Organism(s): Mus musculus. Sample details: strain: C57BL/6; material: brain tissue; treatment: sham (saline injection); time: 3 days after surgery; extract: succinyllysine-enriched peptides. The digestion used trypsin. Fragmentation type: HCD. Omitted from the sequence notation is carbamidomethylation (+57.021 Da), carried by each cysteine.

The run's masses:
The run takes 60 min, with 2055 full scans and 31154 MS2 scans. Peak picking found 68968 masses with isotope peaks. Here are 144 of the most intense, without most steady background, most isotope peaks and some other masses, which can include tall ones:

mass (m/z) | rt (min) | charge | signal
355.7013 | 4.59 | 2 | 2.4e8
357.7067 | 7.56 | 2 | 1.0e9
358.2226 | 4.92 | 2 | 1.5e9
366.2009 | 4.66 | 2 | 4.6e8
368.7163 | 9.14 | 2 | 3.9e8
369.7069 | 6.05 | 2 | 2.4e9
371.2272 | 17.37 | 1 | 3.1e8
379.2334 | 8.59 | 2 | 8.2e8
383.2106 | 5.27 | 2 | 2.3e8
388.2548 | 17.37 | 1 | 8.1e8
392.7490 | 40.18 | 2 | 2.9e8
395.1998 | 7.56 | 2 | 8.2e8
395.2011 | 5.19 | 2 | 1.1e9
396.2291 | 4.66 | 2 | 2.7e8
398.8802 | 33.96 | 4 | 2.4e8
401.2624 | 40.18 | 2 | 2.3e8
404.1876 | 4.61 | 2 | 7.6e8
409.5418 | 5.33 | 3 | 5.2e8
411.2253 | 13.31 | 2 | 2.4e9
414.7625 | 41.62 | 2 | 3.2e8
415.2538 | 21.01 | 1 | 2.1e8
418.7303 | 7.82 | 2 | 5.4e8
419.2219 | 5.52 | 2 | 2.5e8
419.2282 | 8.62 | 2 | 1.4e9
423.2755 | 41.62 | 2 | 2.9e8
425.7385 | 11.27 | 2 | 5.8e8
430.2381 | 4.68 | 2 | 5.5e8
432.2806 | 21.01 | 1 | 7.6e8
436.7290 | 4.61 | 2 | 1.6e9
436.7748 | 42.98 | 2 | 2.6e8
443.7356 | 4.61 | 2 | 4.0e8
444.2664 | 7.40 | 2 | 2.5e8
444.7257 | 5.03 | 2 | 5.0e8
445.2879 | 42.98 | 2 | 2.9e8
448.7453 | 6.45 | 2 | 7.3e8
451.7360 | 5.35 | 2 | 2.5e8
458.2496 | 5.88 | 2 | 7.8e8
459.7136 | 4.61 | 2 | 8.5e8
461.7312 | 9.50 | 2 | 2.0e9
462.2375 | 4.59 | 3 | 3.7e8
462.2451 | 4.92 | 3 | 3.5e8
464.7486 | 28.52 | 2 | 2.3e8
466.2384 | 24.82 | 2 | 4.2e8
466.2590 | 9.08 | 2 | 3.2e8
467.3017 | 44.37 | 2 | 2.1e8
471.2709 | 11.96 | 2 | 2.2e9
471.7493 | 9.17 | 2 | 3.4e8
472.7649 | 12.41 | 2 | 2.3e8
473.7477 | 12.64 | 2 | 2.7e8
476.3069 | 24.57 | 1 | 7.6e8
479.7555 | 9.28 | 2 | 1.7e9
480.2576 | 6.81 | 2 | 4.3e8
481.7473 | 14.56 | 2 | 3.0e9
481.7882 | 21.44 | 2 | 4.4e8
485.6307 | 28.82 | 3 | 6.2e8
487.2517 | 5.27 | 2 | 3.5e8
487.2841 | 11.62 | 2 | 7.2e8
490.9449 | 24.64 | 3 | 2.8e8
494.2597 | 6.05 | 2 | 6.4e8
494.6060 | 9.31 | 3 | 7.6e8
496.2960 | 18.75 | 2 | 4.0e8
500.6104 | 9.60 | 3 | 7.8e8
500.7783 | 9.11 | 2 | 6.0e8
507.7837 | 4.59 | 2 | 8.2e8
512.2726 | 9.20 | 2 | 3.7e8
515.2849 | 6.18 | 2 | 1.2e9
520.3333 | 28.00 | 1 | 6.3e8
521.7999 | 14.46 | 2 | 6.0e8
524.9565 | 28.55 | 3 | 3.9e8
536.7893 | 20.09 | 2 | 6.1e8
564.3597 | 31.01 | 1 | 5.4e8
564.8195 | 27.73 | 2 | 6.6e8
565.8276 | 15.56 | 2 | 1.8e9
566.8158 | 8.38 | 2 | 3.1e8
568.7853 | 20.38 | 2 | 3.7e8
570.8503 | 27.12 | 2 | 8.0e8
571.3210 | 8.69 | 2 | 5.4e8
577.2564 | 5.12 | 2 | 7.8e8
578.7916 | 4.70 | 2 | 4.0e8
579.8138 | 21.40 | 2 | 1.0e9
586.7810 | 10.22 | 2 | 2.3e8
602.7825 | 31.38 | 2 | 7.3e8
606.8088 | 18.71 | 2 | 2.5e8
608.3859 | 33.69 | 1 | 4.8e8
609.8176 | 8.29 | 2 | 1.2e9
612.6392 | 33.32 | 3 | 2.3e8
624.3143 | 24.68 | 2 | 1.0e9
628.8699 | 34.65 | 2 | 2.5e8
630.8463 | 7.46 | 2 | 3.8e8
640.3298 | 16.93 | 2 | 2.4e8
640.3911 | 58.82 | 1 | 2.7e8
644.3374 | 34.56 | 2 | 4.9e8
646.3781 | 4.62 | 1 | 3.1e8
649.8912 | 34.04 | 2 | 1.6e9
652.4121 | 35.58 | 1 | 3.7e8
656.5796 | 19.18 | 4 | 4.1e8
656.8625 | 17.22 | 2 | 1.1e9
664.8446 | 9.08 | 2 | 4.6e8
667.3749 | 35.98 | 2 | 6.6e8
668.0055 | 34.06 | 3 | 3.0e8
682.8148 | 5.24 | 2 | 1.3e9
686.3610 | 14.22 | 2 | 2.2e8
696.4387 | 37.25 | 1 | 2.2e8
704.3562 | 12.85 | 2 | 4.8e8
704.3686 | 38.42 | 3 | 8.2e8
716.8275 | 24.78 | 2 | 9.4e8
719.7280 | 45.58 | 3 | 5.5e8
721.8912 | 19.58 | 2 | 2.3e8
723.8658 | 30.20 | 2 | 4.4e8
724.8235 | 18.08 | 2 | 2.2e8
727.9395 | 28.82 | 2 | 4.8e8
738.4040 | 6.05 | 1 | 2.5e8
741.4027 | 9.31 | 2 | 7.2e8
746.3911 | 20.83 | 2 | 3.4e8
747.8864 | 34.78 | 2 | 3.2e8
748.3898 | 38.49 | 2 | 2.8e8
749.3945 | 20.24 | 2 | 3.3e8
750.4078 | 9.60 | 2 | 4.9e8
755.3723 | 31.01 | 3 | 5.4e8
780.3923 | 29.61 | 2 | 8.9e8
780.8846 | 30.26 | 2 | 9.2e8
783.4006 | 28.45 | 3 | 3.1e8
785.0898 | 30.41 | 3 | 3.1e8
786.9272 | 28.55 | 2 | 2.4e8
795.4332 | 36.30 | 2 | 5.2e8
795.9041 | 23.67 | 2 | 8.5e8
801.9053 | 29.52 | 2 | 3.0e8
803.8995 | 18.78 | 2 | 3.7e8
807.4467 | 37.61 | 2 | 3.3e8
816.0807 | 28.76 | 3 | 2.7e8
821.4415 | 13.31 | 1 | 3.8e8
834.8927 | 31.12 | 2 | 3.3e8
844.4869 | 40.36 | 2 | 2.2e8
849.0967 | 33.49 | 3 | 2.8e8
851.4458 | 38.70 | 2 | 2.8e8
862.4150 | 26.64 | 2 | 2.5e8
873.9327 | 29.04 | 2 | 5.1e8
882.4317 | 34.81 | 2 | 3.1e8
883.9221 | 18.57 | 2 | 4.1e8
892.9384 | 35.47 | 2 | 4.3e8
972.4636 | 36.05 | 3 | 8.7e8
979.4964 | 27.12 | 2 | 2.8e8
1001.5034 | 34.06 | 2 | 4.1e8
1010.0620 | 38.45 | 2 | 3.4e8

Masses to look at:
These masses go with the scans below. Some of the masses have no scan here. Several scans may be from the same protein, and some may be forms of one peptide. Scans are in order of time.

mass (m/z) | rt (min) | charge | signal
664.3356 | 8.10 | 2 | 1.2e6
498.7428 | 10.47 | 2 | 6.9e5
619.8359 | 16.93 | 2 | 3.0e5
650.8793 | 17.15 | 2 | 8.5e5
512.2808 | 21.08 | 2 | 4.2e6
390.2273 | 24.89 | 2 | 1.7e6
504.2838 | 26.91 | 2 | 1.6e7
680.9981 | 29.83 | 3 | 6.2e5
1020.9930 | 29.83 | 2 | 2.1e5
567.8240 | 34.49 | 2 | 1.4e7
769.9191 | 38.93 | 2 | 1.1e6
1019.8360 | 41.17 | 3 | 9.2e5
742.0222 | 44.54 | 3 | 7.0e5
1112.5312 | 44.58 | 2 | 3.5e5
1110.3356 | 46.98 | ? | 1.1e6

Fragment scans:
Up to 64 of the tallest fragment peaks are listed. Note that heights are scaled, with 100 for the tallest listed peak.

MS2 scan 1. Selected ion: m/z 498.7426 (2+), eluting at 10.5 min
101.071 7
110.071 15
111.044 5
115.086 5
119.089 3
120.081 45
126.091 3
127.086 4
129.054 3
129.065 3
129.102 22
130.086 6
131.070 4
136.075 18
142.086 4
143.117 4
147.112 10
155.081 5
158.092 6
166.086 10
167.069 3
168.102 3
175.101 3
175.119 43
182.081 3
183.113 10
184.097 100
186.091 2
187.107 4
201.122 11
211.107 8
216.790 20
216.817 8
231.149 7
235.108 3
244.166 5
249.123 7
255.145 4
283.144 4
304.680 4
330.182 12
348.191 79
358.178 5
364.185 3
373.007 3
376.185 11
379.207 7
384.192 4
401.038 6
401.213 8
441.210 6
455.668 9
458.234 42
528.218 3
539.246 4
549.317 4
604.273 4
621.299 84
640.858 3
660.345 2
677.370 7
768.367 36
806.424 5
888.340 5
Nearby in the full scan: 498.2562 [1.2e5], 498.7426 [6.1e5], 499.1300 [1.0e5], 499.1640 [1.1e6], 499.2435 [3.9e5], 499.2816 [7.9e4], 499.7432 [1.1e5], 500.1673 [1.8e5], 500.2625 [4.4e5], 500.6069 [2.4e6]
Ion assignments:
175.119: y1 +R
401.213: y3 +PE
458.234: y4 +G
621.299: y5 +Y
768.367: y6 +F
376.185: b2 +K(succ)F
539.246: b3 +Y
158.092: y1-NH3
384.192: y3-NH3
441.210: y4-NH3
604.273: y5-NH3
358.178: b2-H2O
201.122: a1
348.191: a2
127.086: int. GP-CO
155.081: int. GP
120.081: imm(F)
136.075: imm(Y)
Sequence: K(succ)FYGPER (0.85)
Protein: Peroxiredoxin-like 2A (Prxl2a, Q9CYH2)

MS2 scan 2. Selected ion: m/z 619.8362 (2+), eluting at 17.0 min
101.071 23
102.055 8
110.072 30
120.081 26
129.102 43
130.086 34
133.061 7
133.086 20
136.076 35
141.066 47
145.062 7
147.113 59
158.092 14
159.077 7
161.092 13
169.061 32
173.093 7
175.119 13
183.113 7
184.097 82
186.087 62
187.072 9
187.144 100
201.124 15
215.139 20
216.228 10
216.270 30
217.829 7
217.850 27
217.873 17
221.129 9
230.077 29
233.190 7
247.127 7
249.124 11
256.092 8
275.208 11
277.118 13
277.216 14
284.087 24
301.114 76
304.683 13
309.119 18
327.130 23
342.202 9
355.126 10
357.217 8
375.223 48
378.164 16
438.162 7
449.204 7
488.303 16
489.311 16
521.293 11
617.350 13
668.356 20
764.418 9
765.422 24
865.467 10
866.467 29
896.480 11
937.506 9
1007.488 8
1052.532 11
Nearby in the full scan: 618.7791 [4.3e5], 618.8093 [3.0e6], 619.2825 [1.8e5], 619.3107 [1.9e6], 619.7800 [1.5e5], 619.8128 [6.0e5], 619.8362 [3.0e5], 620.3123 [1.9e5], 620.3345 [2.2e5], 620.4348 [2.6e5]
Ion assignments:
147.113: y1 +K
521.293: y5
668.356: y6 +F
896.480: y7 +K(succ)
215.139: b2 +TL
129.102: y1-H2O
130.086: y1-NH3
187.144: a2
101.071: imm(Q)
120.081: imm(F)
Sequence: TLQK(succ)FSSTVK (0.80)
Protein: Glycerol-3-phosphate dehydrogenase 1-like protein (Gpd1l, Q3ULJ0), if the peptide is right

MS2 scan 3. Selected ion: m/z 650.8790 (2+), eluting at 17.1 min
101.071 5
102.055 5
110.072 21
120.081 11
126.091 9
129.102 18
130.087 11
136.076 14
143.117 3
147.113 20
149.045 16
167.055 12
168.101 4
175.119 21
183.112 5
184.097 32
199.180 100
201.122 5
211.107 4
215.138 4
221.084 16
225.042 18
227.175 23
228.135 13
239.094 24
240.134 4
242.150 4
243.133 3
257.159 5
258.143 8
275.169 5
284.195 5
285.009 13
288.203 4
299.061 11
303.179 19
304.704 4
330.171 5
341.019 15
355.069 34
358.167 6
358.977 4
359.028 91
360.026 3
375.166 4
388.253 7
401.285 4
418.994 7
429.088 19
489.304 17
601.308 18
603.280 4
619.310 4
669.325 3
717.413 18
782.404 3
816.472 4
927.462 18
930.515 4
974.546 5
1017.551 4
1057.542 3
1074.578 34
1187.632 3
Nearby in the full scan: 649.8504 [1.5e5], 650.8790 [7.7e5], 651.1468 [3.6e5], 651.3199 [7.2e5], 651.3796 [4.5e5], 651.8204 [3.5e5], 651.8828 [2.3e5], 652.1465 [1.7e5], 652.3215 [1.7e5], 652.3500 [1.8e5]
Ion assignments:
147.113: y1 +K
275.169: y2 +Q
388.253: y3 +L
489.304: y4 +T
717.413: y5 +K(succ)
816.472: y6 +V
930.515: y7 +N
1017.551: y8 +S
1074.578: y9 +G
1187.632: y10 +I
227.175: b2 +II
284.195: b3 +G
129.102: y1-H2O
130.087: y1-NH3
257.159: y2-H2O
258.143: y2-NH3
1057.542: y9-NH3
199.180: a2
358.167: int. GSNV
101.071: imm(Q)
Sequence: IIGSNVK(succ)TLQK (0.99)
Protein: Glycerol-3-phosphate dehydrogenase 1-like protein (Gpd1l, Q3ULJ0)

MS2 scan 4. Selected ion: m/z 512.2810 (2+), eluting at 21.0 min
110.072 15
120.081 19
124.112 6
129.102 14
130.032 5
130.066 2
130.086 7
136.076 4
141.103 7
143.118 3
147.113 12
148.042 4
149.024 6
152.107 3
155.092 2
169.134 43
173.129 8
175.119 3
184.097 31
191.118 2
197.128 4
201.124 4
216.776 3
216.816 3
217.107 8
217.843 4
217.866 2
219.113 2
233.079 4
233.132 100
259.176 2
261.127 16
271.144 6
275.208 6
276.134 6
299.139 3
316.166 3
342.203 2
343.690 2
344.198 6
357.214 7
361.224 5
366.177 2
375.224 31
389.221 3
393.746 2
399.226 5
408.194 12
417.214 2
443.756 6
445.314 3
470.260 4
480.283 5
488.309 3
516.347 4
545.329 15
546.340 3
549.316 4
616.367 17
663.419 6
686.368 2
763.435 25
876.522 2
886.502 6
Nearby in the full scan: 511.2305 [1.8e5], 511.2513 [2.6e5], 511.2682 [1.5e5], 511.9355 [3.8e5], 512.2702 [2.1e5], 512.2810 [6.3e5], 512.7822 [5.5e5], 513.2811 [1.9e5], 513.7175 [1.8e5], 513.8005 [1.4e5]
Ion assignments:
147.113: y1 +K
375.224: y2 +K(succ)
488.309: y3 +I
545.329: y4 +G
616.367: y5 +A
763.435: y6 +F
876.522: y7 +I
261.127: b2 +M(ox)I
408.194: b3 +F
129.102: y1-H2O
130.086: y1-NH3
357.214: y2-H2O
197.128: b2-CH4SO
344.198: b3-CH4SO
233.132: a2
480.283: p-CH4SO(2+)
191.118: int. FA-CO
219.113: int. FA
276.134: int. FAG
342.203: int. IK(succ)
389.221: int. IFAG
399.226: int. GIK(succ)
470.260: int. AGIK(succ)
120.081: imm(F)
Sequence: M(ox)IFAGIK(succ)K (0.99)
Protein: Cytochrome c, somatic (Cycs, P62897) (or a close relative)

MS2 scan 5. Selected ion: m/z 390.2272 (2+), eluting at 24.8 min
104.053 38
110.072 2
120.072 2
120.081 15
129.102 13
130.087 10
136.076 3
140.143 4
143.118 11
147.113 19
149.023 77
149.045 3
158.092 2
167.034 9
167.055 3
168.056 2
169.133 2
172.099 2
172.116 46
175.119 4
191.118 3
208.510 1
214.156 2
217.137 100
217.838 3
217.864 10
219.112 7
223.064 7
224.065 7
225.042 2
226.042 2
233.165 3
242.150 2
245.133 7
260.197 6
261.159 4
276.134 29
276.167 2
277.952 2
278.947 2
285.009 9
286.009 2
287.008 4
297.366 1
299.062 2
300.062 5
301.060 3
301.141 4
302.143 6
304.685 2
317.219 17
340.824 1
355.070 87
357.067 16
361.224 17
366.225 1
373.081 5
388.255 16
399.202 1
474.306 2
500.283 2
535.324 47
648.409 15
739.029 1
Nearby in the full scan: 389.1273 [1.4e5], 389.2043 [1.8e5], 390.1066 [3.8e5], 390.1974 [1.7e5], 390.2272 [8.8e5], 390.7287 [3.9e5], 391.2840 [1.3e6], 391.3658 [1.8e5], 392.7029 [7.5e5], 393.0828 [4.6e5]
Ion assignments:
147.113: y1 +K
260.197: y2 +I
317.219: y3 +G
388.255: y4 +A
535.324: y5 +F
648.409: y6 +I
245.133: b2 +MI
129.102: y1-H2O
130.087: y1-NH3
217.137: a2
242.150: int. AGI
276.134: int. FAG
104.053: imm(M)
120.081: imm(F)
Sequence: MIFAGIK (0.99)
Protein: Cytochrome c, somatic (Cycs, P62897) (or a close relative)

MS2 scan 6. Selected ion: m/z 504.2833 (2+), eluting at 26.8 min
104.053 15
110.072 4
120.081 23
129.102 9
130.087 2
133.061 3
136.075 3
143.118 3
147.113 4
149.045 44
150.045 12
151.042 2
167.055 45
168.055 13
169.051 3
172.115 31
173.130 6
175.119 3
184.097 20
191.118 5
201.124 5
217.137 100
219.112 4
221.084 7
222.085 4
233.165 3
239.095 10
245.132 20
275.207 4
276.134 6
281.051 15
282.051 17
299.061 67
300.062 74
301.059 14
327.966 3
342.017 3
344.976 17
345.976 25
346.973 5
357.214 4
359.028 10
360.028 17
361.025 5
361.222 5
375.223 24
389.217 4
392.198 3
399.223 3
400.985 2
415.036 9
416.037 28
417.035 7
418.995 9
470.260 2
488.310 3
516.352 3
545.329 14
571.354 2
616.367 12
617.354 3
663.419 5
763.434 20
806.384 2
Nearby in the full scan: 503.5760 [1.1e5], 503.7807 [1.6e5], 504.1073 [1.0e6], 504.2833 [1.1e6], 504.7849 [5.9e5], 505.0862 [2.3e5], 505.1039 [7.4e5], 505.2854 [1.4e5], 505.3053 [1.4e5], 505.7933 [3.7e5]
Compared with scan 4, this peptide measures about 16.00 Da lighter. Shared peaks include scan 4's y1, y2, y3, y4, y5 and y6. Shifted by that mass: that scan's b2 to 245.132, b3 to 392.198.
Ion assignments:
147.113: y1 +K
375.223: y2 +K(succ)
488.310: y3 +I
545.329: y4 +G
616.367: y5 +A
763.434: y6 +F
245.132: b2 +MI
392.198: b3 +F
129.102: y1-H2O
130.087: y1-NH3
357.214: y2-H2O
217.137: a2
276.134: int. FAG
389.217: int. IFAG
399.223: int. GIK(succ)
470.260: int. AGIK(succ)
104.053: imm(M)
120.081: imm(F)
Sequence: MIFAGIK(succ)K (0.99)
Protein: Cytochrome c, somatic (Cycs, P62897) (or a close relative)

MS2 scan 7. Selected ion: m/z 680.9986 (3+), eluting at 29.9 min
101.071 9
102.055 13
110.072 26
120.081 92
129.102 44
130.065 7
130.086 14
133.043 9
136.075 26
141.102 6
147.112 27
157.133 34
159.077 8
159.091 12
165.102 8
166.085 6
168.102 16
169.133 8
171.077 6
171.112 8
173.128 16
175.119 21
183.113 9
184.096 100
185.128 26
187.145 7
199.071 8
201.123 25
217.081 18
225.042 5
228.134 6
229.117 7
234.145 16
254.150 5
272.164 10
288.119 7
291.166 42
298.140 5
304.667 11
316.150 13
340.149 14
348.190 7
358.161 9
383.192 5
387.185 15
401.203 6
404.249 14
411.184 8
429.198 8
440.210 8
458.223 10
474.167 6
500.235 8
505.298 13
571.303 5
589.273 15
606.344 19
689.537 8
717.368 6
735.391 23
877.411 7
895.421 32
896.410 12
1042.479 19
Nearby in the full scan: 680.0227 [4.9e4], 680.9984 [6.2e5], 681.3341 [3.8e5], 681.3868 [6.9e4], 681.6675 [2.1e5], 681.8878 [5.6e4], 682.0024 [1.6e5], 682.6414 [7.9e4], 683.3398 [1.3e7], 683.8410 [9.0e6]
Ion assignments:
147.112: y1 +K
234.145: y2 +S
291.166: y3 +G
404.249: y4 +I
505.298: y5 +T
606.344: y6 +T
735.391: y7 +E
895.421: y8 +C
1042.479: y9 +F
185.128: b2 +IA
272.164: b3 +S
401.203: b4 +E
571.303: b6 +VA
129.102: y1-H2O
130.086: y1-NH3
717.368: y7-H2O
877.411: y8-H2O
254.150: b3-H2O
383.192: b4-H2O
157.133: a2
159.077: int. AS
171.112: int. VA
199.071: int. SE-H2O
201.123: int. EV-CO
217.081: int. SE
229.117: int. EV
288.119: int. ASE
298.140: int. SEV-H2O
316.150: int. SEV
340.149: int. EK(succ)-H2O
358.161: int. EK(succ)
387.185: int. ASEV
411.184: int. AEK(succ)-H2O
429.198: int. AEK(succ)
500.235: int. AAEK(succ)
102.055: imm(E)
120.081: imm(F)
133.043: imm(C(cam))
Sequence: IASEVAAEK(succ)FCETTIGSK (0.90)
Protein: Glycerol-3-phosphate dehydrogenase 1-like protein (Gpd1l, Q3ULJ0)

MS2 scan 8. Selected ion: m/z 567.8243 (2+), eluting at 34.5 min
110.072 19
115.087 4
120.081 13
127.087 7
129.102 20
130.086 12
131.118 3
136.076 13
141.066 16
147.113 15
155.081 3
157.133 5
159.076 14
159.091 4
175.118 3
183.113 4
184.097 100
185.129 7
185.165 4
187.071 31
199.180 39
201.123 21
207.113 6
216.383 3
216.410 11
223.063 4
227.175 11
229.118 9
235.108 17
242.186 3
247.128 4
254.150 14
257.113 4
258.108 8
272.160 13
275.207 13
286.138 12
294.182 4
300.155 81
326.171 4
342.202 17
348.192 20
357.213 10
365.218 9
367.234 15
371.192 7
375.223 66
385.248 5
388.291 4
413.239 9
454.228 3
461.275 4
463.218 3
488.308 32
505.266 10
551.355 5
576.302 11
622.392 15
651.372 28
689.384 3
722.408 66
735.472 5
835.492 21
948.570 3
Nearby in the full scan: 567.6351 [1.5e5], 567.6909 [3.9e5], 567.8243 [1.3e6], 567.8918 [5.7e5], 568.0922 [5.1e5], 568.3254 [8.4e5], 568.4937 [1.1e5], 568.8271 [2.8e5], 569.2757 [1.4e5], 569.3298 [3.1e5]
Ion assignments:
147.113: y1 +K
375.223: y2 +K(succ)
488.308: y3 +L
651.372: y4 +Y
722.408: y5 +A
835.492: y6 +I
948.570: y7 +L
187.071: b2 +AD
300.155: b3 +L
413.239: b4 +I
129.102: y1-H2O
130.086: y1-NH3
357.213: y2-H2O
159.076: a2
272.160: a3
157.133: int. IA-CO
185.129: int. IA
199.180: int. LI-CO
201.123: int. DL-CO
207.113: int. AY-CO
227.175: int. LI
229.118: int. DL
235.108: int. AY
342.202: int. LK(succ)
348.192: int. IAY
461.275: int. LIAY
505.266: int. YLK(succ)
576.302: int. AYLK(succ)
136.076: imm(Y)
Sequence: ADLIAYLK(succ)K (0.99)
Protein: Cytochrome c, somatic (Cycs, P62897)

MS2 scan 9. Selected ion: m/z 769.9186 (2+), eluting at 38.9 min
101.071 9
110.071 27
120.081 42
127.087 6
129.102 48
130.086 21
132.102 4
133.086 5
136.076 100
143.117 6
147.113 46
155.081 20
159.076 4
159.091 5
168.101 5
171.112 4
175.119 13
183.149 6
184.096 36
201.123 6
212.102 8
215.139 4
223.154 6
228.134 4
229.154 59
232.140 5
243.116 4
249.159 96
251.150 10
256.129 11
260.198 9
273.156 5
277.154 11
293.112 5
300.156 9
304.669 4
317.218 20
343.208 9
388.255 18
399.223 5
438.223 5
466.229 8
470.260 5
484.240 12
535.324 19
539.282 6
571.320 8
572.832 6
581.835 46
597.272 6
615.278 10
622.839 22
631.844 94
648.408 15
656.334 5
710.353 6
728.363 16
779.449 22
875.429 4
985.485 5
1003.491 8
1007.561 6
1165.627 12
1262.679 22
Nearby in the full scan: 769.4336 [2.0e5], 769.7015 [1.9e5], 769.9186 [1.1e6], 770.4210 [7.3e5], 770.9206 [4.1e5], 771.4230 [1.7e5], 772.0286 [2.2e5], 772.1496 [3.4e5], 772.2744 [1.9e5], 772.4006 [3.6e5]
Relative to scan 5, the neutral mass is about 759.38 Da heavier. Recurring here: that scan's y1, y2, y3, y4, y5 and y6.
Ion assignments:
147.113: y1 +K
260.198: y2 +I
317.218: y3 +G
388.255: y4 +A
535.324: y5 +F
648.408: y6 +I
779.449: y7 +M
1007.561: y8 +K(succ)
1165.627: y10 +GT
1262.679: y11 +P
631.844: y11(2+)
277.154: b2 +YI
129.102: y1-H2O
130.086: y1-NH3
622.839: y11-H2O(2+)
249.159: a2
127.087: int. PG-CO
143.117: int. GI-CO
155.081: int. PG
159.076: int. GT
171.112: int. GI
256.129: int. PGT
484.240: int. PGTK(succ)
615.278: int. PGTK(succ)M
728.363: int. PGTK(succ)MI
120.081: imm(F)
136.076: imm(Y)
Sequence: YIPGTK(succ)MIFAGIK (0.99)
Protein: Cytochrome c, somatic (Cycs, P62897) (or a close relative)

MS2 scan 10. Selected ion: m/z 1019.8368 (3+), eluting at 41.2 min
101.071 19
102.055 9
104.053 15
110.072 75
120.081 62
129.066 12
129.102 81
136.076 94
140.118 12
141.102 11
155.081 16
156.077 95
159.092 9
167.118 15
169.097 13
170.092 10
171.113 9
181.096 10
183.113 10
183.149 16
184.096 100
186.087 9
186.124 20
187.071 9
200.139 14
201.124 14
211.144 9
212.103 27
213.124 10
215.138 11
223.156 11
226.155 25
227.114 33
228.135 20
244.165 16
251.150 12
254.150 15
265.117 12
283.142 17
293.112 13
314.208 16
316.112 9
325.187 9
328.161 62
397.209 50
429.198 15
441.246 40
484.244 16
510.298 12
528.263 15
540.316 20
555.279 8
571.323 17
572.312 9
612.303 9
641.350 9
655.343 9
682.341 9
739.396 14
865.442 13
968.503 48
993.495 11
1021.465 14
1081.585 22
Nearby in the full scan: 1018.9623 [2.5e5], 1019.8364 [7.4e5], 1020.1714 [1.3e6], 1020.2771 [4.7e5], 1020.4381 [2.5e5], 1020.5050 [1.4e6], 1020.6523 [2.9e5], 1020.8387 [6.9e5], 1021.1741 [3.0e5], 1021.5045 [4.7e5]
Ion assignments: none made
Sequence: no peptide assigned

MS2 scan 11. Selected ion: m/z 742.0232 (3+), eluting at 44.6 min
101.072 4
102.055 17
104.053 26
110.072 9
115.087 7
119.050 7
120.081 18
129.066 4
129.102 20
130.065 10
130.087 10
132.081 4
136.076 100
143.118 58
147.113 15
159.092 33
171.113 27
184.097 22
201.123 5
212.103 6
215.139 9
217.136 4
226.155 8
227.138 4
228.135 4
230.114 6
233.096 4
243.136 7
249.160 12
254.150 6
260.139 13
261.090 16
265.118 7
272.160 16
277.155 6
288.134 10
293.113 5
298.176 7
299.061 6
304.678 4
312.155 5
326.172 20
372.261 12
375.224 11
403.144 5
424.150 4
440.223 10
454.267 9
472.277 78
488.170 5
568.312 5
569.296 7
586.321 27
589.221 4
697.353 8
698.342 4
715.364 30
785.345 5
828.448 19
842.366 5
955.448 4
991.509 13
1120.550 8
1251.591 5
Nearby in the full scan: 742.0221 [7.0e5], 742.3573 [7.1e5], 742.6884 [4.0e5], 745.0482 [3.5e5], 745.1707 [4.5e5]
Ion assignments:
147.113: y1 +K
375.224: y2 +K(succ)
472.277: y3 +P
586.321: y4 +N
715.364: y5 +E
828.448: y6 +L
991.509: y7 +Y
1120.550: y8 +E
1251.591: y9 +M
171.113: b2 +GI
272.160: b3 +T
129.102: y1-H2O
130.087: y1-NH3
454.267: y3-H2O
568.312: y4-H2O
569.296: y4-NH3
697.353: y5-H2O
698.342: y5-NH3
254.150: b3-H2O
440.223: b4-H2O
842.366: b8-H2O
955.448: b9-H2O
143.118: a2
212.103: int. NP
215.139: int. IT
233.096: int. ME-CO
243.136: int. LE
249.160: int. YL-CO
260.139: int. TW-CO
261.090: int. ME
265.118: int. EY-CO
277.155: int. YL
288.134: int. TW
293.113: int. EY
298.176: int. PK(succ)-CO
326.172: int. PK(succ)
403.144: int. GEDT
102.055: imm(E)
104.053: imm(M)
136.076: imm(Y)
159.092: imm(W)
Sequence: GITWGEDTLMEYLENPK(succ)K (0.99)
Protein: Cytochrome c, somatic (Cycs, P62897)

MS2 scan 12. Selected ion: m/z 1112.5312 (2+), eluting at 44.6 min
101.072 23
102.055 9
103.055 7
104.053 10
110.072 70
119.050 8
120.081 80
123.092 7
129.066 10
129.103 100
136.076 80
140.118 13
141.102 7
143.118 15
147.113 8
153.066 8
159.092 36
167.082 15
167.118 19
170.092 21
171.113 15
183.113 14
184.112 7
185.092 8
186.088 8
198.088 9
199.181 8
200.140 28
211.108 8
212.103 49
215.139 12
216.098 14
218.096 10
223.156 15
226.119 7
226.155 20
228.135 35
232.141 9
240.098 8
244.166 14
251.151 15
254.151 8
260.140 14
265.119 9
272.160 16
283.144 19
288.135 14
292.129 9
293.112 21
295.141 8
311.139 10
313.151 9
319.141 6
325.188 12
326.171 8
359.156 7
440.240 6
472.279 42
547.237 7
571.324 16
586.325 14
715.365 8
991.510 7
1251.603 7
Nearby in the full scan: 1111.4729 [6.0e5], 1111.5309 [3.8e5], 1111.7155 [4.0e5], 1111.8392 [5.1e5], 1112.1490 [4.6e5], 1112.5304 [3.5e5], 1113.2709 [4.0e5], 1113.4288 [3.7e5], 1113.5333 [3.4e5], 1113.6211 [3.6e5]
Same neutral mass as scan 11, at another charge and at about the same time. Recurring here: that scan's b2, b3, y1, y3, y4, y5, y7 and y9.
Ion assignments:
147.113: y1 +K
472.279: y3 +PK(succ)
586.325: y4 +N
715.365: y5 +E
991.510: y7 +YL
1251.603: y9 +ME
171.113: b2 +GI
272.160: b3 +T
129.103: y1-H2O
254.151: b3-H2O
143.118: a2
244.166: a3
102.055: imm(E)
104.053: imm(M)
136.076: imm(Y)
159.092: imm(W)
Sequence: GITWGEDTLMEYLENPK(succ)K (0.85); or GITWGEDTLMEYLENPKK(succ) (0.05)
The doubt is over which residue is modified.
Protein: Cytochrome c, somatic (Cycs, P62897)

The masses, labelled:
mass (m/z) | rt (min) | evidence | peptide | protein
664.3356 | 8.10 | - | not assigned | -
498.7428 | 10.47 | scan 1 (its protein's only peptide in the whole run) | K(succ)FYGPER | Prxl2a (rests on one peptide)
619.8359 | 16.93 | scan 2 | TLQK(succ)FSSTVK (uncertain) | Gpd1l, if the peptide is right
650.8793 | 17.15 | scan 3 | IIGSNVK(succ)TLQK | Gpd1l
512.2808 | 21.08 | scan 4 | M(ox)IFAGIK(succ)K | Cycs (or a close relative)
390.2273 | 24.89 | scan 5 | MIFAGIK | Cycs (or a close relative)
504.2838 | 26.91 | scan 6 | MIFAGIK(succ)K | Cycs (or a close relative)
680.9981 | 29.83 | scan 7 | IASEVAAEK(succ)FCETTIGSK | Gpd1l
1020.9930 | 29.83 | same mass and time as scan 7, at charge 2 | IASEVAAEK(succ)FCETTIGSK | Gpd1l
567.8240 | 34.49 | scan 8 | ADLIAYLK(succ)K | Cycs
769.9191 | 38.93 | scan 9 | YIPGTK(succ)MIFAGIK | Cycs (or a close relative)
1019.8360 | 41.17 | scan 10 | not assigned | -
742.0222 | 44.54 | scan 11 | GITWGEDTLMEYLENPK(succ)K | Cycs
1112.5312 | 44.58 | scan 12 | GITWGEDTLMEYLENPK(succ)K (site uncertain) | Cycs
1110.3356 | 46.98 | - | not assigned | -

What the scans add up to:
- Scans 3 and 7: 2 peptides of Glycerol-3-phosphate dehydrogenase 1-like protein (Gpd1l, Q3ULJ0). These scans cover residues 23-33 and 154-171 of its 351 residues. Scan 2 may belong here too.
- Scans 4, 5, 6, 8, 9, 11 and 12: 5 peptides of Cytochrome c, somatic (Cycs, P62897). These scans cover residues 57-88 and 93-101 of its 105 residues. 3 of the peptides could also come from a close relative.